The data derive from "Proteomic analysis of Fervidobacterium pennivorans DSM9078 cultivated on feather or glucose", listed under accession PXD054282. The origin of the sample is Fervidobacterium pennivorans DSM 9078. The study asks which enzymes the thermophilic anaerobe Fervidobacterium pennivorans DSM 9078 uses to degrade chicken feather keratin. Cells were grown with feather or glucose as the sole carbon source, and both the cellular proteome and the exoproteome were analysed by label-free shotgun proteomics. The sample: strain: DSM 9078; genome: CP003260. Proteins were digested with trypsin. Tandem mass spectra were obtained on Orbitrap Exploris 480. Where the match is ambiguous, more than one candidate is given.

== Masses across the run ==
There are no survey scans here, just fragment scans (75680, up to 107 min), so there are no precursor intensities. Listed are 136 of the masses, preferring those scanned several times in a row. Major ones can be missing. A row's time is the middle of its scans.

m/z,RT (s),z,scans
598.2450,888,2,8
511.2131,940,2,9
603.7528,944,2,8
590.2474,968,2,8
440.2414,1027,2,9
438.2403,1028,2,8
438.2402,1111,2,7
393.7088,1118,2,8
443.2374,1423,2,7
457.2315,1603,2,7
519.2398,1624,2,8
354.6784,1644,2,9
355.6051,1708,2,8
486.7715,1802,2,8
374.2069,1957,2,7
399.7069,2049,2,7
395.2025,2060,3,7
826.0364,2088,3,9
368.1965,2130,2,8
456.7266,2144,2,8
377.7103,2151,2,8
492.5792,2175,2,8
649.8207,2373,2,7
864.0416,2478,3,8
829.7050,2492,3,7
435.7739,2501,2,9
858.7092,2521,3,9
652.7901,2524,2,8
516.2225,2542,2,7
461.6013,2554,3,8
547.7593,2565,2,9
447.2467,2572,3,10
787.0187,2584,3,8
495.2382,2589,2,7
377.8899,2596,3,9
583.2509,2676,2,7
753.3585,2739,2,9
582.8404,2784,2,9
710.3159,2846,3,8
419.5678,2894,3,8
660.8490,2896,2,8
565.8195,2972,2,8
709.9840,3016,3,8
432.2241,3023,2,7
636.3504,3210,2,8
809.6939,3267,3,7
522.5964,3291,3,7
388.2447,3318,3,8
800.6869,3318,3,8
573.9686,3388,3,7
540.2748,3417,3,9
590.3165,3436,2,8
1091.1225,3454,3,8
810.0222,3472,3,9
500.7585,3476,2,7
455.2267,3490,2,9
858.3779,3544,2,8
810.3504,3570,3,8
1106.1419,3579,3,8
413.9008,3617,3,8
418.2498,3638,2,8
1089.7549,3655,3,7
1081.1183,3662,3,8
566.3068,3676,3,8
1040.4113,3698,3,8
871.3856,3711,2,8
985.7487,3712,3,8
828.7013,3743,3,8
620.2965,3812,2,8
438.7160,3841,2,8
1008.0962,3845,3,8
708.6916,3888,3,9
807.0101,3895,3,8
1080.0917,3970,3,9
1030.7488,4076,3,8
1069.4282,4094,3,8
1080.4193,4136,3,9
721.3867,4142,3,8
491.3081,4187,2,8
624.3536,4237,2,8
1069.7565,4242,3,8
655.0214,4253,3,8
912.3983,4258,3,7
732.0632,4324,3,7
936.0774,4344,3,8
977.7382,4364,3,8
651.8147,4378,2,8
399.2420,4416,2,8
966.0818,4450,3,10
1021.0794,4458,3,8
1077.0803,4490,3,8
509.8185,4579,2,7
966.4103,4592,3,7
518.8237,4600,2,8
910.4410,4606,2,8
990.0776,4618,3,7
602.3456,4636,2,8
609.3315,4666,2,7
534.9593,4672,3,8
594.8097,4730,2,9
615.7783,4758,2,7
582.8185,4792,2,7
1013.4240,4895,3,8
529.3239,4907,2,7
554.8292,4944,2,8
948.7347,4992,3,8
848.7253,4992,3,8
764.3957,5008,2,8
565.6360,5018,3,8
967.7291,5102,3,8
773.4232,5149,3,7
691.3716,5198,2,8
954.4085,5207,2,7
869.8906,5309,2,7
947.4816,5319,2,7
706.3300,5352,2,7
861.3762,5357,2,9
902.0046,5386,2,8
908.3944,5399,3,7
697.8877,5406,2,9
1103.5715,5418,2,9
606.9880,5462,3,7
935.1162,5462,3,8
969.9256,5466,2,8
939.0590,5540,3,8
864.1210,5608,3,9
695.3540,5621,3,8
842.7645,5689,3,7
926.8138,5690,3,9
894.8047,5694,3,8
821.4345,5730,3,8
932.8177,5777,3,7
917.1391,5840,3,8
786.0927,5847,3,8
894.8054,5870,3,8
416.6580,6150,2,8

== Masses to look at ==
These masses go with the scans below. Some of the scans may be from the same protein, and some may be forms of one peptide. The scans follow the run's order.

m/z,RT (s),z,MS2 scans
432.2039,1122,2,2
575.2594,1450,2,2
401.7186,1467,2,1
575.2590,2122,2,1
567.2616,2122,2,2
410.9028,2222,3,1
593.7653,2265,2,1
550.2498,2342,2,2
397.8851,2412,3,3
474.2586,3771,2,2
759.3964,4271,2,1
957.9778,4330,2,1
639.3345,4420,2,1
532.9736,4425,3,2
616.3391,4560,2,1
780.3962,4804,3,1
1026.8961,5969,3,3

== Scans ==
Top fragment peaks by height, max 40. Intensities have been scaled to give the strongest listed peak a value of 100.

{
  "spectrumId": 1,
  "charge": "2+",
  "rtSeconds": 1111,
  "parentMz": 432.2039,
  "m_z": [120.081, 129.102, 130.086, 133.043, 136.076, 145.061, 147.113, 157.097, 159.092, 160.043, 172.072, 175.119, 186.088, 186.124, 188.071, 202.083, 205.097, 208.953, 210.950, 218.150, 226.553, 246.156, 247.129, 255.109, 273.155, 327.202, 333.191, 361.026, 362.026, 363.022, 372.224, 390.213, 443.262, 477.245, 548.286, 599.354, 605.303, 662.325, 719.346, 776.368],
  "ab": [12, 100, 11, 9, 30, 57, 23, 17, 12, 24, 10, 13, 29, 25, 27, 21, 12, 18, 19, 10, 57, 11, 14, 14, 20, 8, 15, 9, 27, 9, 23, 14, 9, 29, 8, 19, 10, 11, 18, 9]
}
Fragment matches: 205.097 y1+; 333.191 y2+; 390.213 y3+; 477.245 y4+; 548.286 y5+; 605.303 y6+; 662.325 y7+; 719.346 y8+; 776.368 y9+; 145.061 b2+; 202.083 b3+; 172.072 int GGG; 186.088 int GGA; 273.155 int SGK; 159.092 W immonium
Peptide candidates:
  SGGGGASGKW (prob. 99%)
Protein: Beta-propeller domain-containing protein, methanol dehydrogenase (Ferpe_1857, H9UEG4)

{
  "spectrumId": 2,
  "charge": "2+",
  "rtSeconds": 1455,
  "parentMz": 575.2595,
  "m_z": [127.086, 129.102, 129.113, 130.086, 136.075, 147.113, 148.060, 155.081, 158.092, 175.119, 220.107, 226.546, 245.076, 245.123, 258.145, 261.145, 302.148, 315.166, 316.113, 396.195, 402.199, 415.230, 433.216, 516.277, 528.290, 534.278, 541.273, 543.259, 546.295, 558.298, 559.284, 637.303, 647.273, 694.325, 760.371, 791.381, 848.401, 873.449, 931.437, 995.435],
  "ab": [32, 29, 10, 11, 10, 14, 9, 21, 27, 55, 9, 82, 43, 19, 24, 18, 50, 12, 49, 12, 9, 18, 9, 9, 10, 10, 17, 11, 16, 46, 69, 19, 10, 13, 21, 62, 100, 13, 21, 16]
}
Fragment matches: 175.119 y1+; 433.216 y5+; 637.303 y7+; 694.325 y8+; 791.381 y9+; 396.195 y9++; 848.401 y10+; 995.435 y11+; 155.081 b2+; 158.092 y1-NH3+; 302.148 y3-NH3+; 931.437 y11-CH4SO+; 127.086 a2+; 543.259 precursor-CH4SO++; 129.113 R immonium
Peptide candidates:
  GPM[Oxidation]GPGGFGGSGR (prob. 99%)
Protein: Beta-propeller domain-containing protein, methanol dehydrogenase (Ferpe_1857, H9UEG4)

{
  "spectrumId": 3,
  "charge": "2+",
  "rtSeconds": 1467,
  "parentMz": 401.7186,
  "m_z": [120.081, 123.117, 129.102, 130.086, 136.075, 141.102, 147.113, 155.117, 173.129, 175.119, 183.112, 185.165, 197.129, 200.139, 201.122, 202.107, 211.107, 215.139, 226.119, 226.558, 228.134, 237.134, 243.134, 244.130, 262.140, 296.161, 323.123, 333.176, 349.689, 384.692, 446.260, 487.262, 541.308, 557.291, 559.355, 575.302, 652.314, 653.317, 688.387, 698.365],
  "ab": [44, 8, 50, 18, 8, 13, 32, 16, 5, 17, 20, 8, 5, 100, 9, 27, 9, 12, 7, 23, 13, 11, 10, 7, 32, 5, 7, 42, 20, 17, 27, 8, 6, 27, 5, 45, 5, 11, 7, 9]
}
Fragment matches: 147.113 y1+; 262.140 y2+; 333.176 y3+; 446.260 y4+; 575.302 y5+; 228.134 b2+; 129.102 y1-H2O+; 130.086 y1-NH3+; 244.130 y2-H2O+; 557.291 y5-H2O+; 211.107 b2-NH3+; 200.139 a2+; 215.139 int EL-CO; 243.134 int EL
Peptide candidates:
  INELADK (prob. 85%)
  NLEEGLK (prob. 5%)
Protein: Dynamin N-terminal domain-containing protein (ENT78_09055, A0A7V4KEL0)

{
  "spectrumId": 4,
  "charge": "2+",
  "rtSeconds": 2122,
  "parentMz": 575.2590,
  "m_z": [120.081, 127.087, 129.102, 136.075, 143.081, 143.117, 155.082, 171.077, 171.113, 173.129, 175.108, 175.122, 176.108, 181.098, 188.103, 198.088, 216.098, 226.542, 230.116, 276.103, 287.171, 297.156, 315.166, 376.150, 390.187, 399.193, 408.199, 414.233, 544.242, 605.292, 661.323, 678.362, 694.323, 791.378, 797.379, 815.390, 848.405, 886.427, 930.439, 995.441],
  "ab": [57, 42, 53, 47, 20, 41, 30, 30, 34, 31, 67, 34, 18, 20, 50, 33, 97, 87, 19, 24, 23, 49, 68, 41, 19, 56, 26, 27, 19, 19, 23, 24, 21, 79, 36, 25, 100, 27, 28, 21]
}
Same precursor as scan 2, but 11 min later. Recurring here: that scan's b2+, y1+, y8+, y9+, y10+ and y11+.
Fragment matches: 175.122 y1+; 694.323 y8+; 791.378 y9+; 848.405 y10+; 995.441 y11+; 155.082 b2+; 127.087 a2+; 120.081 F immonium
Peptide candidates:
  GPM[Oxidation]GPGGFGGSGR (prob. 90%)
Protein: Beta-propeller domain-containing protein, methanol dehydrogenase (Ferpe_1857, H9UEG4)

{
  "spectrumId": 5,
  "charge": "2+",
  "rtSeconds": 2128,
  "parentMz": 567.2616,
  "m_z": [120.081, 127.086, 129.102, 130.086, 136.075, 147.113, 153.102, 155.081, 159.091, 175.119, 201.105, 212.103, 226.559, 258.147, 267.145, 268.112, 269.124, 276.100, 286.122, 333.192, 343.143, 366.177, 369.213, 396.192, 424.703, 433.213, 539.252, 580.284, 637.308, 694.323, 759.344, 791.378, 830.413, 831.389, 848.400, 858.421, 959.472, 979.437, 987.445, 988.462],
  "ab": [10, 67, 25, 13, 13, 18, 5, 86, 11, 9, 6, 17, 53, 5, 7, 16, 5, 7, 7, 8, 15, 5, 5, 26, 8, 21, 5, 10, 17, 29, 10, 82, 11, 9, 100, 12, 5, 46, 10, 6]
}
Relative to scan 4, this peptide measures about 15.99 Da lighter. Shared peaks include that scan's b2+, y1+, y8+, y9+ and y10+. Shifted by that mass: scan 4's y11+ to 979.437.
Fragment matches: 175.119 y1+; 433.213 y5+; 580.284 y6+; 637.308 y7+; 694.323 y8+; 791.378 y9+; 396.192 y9++; 848.400 y10+; 424.703 y10++; 979.437 y11+; 155.081 b2+; 286.122 b3+; 343.143 b4+; 268.112 b3-H2O+; 127.086 a2+; 212.103 int GPG; 269.124 int GPGG; 120.081 F immonium
Peptide candidates:
  GPMGPGGFGGSGR (prob. 99%)
Protein: Beta-propeller domain-containing protein, methanol dehydrogenase (Ferpe_1857, H9UEG4)

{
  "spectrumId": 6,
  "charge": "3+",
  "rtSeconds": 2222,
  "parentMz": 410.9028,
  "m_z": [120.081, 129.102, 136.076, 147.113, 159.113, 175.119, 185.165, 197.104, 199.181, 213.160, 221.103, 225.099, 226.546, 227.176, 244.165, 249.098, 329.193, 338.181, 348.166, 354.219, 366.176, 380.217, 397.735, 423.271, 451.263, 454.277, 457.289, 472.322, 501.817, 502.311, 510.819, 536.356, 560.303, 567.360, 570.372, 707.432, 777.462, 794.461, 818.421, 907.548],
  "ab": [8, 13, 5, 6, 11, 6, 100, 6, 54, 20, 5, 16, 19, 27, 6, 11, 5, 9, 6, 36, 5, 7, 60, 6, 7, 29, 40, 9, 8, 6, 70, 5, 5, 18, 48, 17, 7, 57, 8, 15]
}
Fragment matches: 147.113 y1+; 818.421 y7+; 227.176 b2+; 129.102 y1-H2O+; 199.181 a2+
Peptide candidates:
  IISVGKELEDK (prob. 90%)
Protein: Beta-propeller domain-containing protein, methanol dehydrogenase (Ferpe_1857, H9UEG4)
Probably co-isolated: VILLSHLGRPK, 3+, precursor 411.60. Ions: 213.160 b2+; 244.165 y2+; 457.289 y4+; 570.372 y5+; 707.432 y6+; 794.461 y7+; 907.548 y8+

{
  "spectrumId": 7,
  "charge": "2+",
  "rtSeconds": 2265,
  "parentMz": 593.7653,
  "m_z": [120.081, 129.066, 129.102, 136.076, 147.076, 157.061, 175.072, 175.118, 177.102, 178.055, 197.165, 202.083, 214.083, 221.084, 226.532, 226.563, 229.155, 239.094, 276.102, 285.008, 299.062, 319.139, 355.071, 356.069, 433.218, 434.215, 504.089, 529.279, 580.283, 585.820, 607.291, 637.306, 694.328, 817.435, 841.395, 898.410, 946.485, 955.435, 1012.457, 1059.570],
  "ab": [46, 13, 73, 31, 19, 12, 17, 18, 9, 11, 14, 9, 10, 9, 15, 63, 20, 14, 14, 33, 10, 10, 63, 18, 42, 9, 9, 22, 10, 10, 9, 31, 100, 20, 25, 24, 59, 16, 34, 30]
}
Fragment matches: 433.218 y5+; 580.283 y6+; 637.306 y7+; 694.328 y8+; 841.395 y9+; 898.410 y10+; 955.435 y11+; 1012.457 y12+; 175.072 b2+; 157.061 b2-H2O+; 214.083 b3-H2O+; 147.076 a2+; 202.083 int SGG; 319.139 int GGGF; 120.081 F immonium
Peptide candidates:
  SSGGGFGGFGGGRS (prob. 99%)
Protein: Beta-propeller domain-containing protein, methanol dehydrogenase (Ferpe_1857, H9UEG4)

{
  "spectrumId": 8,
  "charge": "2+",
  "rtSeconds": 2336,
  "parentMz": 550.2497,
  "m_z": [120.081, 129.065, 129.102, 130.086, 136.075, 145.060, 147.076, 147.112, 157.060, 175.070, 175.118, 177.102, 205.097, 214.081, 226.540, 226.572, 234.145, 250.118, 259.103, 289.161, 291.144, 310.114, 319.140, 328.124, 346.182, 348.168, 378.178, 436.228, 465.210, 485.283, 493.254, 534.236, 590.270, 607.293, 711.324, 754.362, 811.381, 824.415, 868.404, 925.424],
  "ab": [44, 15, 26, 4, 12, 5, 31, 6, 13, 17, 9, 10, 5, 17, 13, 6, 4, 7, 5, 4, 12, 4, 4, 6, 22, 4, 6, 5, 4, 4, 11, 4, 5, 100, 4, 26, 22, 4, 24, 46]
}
Relative to scan 7, the neutral mass is about 87.03 Da lighter. Shared peaks include scan 7's b2+. Moved by the same mass: scan 7's y5+ to 346.182 (y4+ here), y6+ to 493.254 (y5+ here), y8+ to 607.293 (y7+ here), y9+ to 754.362 (y8+ here), y10+ to 811.381 (y9+ here).
Fragment matches: 175.118 y1+; 289.161 y3+; 346.182 y4+; 493.254 y5+; 607.293 y7+; 754.362 y8+; 811.381 y9+; 868.404 y10+; 925.424 y11+; 175.070 b2+; 590.270 y7-NH3+; 157.060 b2-H2O+; 214.081 b3-H2O+; 328.124 b5-H2O+; 147.076 a2+; 145.060 int SG; 177.102 int GF-CO; 205.097 int GF; 259.103 int SGGG; 319.140 int GGGF; 120.081 F immonium
Peptide candidates:
  SSGGGFGGFGGGR (prob. 99%)
Protein: Beta-propeller domain-containing protein, methanol dehydrogenase (Ferpe_1857, H9UEG4)

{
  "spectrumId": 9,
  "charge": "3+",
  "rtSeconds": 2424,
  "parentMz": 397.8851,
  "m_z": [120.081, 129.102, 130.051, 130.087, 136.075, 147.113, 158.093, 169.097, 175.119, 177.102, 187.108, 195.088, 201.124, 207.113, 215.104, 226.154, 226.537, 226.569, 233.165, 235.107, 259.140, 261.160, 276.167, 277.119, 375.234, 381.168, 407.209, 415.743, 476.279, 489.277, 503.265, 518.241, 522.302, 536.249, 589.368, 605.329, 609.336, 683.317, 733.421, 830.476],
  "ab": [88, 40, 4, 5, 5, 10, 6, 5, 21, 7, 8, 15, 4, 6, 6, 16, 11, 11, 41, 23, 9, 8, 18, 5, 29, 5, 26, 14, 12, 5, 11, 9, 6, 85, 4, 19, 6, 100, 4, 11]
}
Fragment matches: 147.113 y1+; 605.329 y5+; 733.421 y6+; 830.476 y7+; 415.743 y7++; 489.277 y8++; 215.104 b2+; 129.102 y1-H2O+; 130.087 y1-NH3+; 187.108 a2+; 120.081 F immonium; 136.075 Y immonium
Peptide candidates:
  VDFPKPTPYK (prob. 90%)
Protein: Beta-propeller domain-containing protein, methanol dehydrogenase (Ferpe_1857, H9UEG4)

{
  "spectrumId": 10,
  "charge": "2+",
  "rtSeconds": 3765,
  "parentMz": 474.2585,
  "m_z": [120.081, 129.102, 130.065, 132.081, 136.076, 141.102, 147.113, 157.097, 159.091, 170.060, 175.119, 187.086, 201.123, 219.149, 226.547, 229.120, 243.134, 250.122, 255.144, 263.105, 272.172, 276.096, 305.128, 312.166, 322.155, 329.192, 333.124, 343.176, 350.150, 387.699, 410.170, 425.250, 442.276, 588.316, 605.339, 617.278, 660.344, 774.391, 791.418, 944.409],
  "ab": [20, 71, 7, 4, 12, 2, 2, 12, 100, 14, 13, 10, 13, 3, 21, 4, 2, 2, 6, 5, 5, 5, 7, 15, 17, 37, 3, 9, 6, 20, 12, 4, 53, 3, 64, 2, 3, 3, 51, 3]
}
Fragment matches: 175.119 y1+; 272.172 y2+; 329.192 y3+; 442.276 y4+; 605.339 y5+; 791.418 y6+; 157.097 b2+; 343.176 b3+; 255.144 y2-NH3+; 312.166 y3-NH3+; 425.250 y4-NH3+; 588.316 y5-NH3+; 774.391 y6-NH3+; 387.699 y6-NH3++; 129.102 a2+; 322.155 int WY-CO; 350.150 int WY; 136.076 Y immonium; 159.091 W immonium
Peptide candidates:
  GVWYIGPR (prob. 99%)
Protein: Beta-propeller domain-containing protein, methanol dehydrogenase (Ferpe_1857, H9UEG4)

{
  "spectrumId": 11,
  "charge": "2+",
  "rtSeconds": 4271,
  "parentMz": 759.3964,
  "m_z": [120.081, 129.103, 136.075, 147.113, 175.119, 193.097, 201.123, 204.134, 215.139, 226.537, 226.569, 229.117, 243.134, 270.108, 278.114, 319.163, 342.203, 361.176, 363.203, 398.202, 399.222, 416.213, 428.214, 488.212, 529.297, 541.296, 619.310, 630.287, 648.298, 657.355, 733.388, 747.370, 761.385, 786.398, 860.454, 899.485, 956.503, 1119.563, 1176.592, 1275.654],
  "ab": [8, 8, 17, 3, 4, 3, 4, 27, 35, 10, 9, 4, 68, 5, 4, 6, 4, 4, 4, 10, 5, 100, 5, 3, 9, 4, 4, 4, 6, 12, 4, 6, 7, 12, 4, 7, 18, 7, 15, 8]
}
Fragment matches: 147.113 y1+; 204.134 y2+; 319.163 y3+; 416.213 y4+; 529.297 y5+; 657.355 y7+; 786.398 y8+; 899.485 y9+; 956.503 y10+; 1119.563 y11+; 1176.592 y12+; 1275.654 y13+; 243.134 b2+; 342.203 b3+; 399.222 b4+; 619.310 b6+; 129.103 y1-H2O+; 398.202 y4-H2O+; 215.139 a2+; 201.123 int EV-CO; 229.117 int EV; 270.108 int PDG; 278.114 int GYG; 136.075 Y immonium
Peptide candidates:
  IEVGYGLEGAIPDGK (prob. 99%)
Protein: Beta-propeller domain-containing protein, methanol dehydrogenase (Ferpe_1857, H9UEG4)

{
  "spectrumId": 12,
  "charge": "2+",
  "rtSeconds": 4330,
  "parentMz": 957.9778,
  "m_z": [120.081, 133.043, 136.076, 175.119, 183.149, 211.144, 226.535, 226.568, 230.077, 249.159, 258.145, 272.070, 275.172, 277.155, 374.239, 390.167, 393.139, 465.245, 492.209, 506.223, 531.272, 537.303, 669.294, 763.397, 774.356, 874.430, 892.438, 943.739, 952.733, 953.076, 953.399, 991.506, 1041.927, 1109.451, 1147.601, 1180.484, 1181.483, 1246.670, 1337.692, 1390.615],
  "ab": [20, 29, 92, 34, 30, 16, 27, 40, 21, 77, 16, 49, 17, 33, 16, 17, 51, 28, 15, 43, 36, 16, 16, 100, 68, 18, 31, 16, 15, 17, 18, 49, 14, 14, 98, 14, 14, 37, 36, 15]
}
Fragment matches: 275.172 y2+; 374.239 y3+; 537.303 y4+; 763.397 y6+; 892.438 y7+; 991.506 y8+; 1147.601 y10+; 1246.670 y11+; 277.155 b2+; 506.223 b4+; 669.294 b5+; 258.145 y2-NH3+; 874.430 y7-H2O+; 249.159 a2+; 230.077 int ND; 390.167 int PEY; 393.139 int NDY; 492.209 int NDYV; 136.076 Y immonium
Peptide candidates:
  YINDYVGVVEPEYVQK (prob. 99%)
Protein: Beta-propeller domain-containing protein, methanol dehydrogenase (Ferpe_1857, H9UEG4)

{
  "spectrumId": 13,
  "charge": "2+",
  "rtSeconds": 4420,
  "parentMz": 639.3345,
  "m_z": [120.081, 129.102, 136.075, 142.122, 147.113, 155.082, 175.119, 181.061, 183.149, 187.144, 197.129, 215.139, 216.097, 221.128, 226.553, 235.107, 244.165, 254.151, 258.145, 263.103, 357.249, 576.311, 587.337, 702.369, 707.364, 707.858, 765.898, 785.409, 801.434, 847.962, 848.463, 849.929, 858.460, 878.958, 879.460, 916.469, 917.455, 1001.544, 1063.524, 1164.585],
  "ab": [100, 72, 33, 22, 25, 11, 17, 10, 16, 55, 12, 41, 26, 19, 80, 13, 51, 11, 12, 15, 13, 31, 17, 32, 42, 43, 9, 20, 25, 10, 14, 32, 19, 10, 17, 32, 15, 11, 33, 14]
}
Fragment matches: 147.113 y1+; 244.165 y2+; 357.249 y3+; 587.337 y5+; 702.369 y6+; 801.434 y7+; 916.469 y8+; 1063.524 y9+; 1164.585 y10+; 215.139 b2+; 576.311 b5+; 129.102 y1-H2O+; 197.129 b2-H2O+; 187.144 a2+; 235.107 int FD-CO; 263.103 int FD; 120.081 F immonium
Peptide candidates:
  LTFDVDTELPK (prob. 99%)
Protein: Beta-propeller domain-containing protein, methanol dehydrogenase (Ferpe_1857, H9UEG4)

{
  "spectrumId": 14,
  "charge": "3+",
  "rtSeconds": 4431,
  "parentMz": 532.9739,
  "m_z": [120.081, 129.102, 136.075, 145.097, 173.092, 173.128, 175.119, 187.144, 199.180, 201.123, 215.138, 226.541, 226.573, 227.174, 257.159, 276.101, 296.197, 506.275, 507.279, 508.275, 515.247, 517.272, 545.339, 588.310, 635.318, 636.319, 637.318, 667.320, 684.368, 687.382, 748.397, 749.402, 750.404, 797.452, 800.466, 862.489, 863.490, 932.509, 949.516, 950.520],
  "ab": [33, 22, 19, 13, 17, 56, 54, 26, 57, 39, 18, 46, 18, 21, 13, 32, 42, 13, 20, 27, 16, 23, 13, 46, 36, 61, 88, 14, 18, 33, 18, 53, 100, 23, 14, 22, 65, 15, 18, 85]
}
Fragment matches: 175.119 y1+; 517.272 y4+; 588.310 y5+; 687.382 y6+; 800.466 y7+; 684.368 b7+; 797.452 b8+
Peptide candidates:
  GKDNGVLLLVAINDR (prob. 90%)
Protein: Beta-propeller domain-containing protein, methanol dehydrogenase (Ferpe_1857, H9UEG4)

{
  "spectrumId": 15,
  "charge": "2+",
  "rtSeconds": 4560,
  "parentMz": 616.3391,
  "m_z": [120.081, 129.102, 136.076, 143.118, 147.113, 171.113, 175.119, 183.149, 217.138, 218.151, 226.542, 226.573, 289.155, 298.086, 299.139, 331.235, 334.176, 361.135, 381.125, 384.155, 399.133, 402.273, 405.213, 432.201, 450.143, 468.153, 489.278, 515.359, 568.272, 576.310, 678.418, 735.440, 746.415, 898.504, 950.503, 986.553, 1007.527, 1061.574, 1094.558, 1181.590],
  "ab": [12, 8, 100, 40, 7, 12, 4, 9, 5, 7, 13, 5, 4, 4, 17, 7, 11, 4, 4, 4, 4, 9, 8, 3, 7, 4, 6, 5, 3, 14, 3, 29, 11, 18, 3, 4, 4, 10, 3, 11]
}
Fragment matches: 147.113 y1+; 218.151 y2+; 331.235 y3+; 402.273 y4+; 515.359 y5+; 678.418 y6+; 735.440 y7+; 898.504 y8+; 1061.574 y9+; 171.113 b2+; 334.176 b3+; 129.102 y1-H2O+; 143.118 a2+; 384.155 int YYG; 405.213 int GYLA; 136.076 Y immonium
Peptide candidates:
  GIYYGYLALAK (prob. 99%)
Protein: Beta-propeller domain-containing protein, methanol dehydrogenase (Ferpe_1857, H9UEG4)

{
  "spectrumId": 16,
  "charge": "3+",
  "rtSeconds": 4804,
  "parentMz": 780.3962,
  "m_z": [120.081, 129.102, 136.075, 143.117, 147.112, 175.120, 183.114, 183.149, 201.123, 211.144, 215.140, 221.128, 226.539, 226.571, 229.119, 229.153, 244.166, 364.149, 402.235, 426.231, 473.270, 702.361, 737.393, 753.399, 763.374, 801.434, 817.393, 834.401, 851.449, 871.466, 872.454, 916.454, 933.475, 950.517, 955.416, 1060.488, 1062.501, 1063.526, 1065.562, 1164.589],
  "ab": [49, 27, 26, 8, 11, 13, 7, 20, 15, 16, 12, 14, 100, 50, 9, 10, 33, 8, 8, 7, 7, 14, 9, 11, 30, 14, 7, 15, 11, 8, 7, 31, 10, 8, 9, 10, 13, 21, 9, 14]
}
Against scan 13, this peptide measures about 1061.51 Da heavier. Recurring here: scan 13's y1+, y2+, y6+, y7+, y8+, y9+ and y10+.
Fragment matches: 147.112 y1+; 244.166 y2+; 702.361 y6+; 801.434 y7+; 916.454 y8+; 1063.526 y9+; 1164.589 y10+; 753.399 y13++; 229.119 b2+; 834.401 b7+; 933.475 b8+; 1062.501 b9+; 129.102 y1-H2O+; 201.123 a2+; 183.149 int LP-CO; 211.144 int LP; 215.140 int LT; 364.149 int TFD; 120.081 F immonium; 136.075 Y immonium
Peptide candidates:
  EVAKEYNVELTFDVDTELPK (prob. 99%)
Protein: Beta-propeller domain-containing protein, methanol dehydrogenase (Ferpe_1857, H9UEG4)

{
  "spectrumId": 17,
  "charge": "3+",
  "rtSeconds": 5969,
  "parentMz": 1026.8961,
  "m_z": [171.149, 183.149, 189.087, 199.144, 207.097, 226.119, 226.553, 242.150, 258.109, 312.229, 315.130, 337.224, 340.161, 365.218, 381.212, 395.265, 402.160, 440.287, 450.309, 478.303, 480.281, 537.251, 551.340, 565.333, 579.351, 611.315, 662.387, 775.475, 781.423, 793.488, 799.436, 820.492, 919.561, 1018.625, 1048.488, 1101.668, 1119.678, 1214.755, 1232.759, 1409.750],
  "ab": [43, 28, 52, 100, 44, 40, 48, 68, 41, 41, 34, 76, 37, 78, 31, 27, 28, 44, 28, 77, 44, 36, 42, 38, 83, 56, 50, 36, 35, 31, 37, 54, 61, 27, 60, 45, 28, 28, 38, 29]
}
Fragment matches: no assignments
Peptide candidates: unknown

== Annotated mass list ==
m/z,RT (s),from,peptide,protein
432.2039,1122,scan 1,SGGGGASGKW,"Beta-propeller domain-containing protein, methanol dehydrogenase (H9UEG4)"
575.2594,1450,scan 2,GPM[Oxidation]GPGGFGGSGR,"Beta-propeller domain-containing protein, methanol dehydrogenase (H9UEG4)"
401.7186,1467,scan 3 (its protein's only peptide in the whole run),INELADK,Dynamin N-terminal domain-containing protein (A0A7V4KEL0) (rests on one peptide)
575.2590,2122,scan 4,GPM[Oxidation]GPGGFGGSGR,"Beta-propeller domain-containing protein, methanol dehydrogenase (H9UEG4)"
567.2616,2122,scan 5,GPMGPGGFGGSGR,"Beta-propeller domain-containing protein, methanol dehydrogenase (H9UEG4)"
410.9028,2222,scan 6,IISVGKELEDK,"Beta-propeller domain-containing protein, methanol dehydrogenase (H9UEG4)"
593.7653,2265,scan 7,SSGGGFGGFGGGRS,"Beta-propeller domain-containing protein, methanol dehydrogenase (H9UEG4)"
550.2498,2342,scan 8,SSGGGFGGFGGGR,"Beta-propeller domain-containing protein, methanol dehydrogenase (H9UEG4)"
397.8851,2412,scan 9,VDFPKPTPYK,"Beta-propeller domain-containing protein, methanol dehydrogenase (H9UEG4)"
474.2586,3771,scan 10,GVWYIGPR,"Beta-propeller domain-containing protein, methanol dehydrogenase (H9UEG4)"
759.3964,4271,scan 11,IEVGYGLEGAIPDGK,"Beta-propeller domain-containing protein, methanol dehydrogenase (H9UEG4)"
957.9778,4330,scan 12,YINDYVGVVEPEYVQK,"Beta-propeller domain-containing protein, methanol dehydrogenase (H9UEG4)"
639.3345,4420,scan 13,LTFDVDTELPK,"Beta-propeller domain-containing protein, methanol dehydrogenase (H9UEG4)"
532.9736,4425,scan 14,GKDNGVLLLVAINDR,"Beta-propeller domain-containing protein, methanol dehydrogenase (H9UEG4)"
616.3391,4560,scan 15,GIYYGYLALAK,"Beta-propeller domain-containing protein, methanol dehydrogenase (H9UEG4)"
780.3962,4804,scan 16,EVAKEYNVELTFDVDTELPK,"Beta-propeller domain-containing protein, methanol dehydrogenase (H9UEG4)"
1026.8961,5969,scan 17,no label,-

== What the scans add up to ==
- Scans 1, 2, 4, 5, 6, 7, 8, 9, 10, 11, 12, 13, 14, 15 and 16: 13 peptides of Beta-propeller domain-containing protein, methanol dehydrogenase (Ferpe_1857, H9UEG4). These scans cover residues 23-59, 94-108, 112-126, 147-177 and 204-247 of its 247 residues.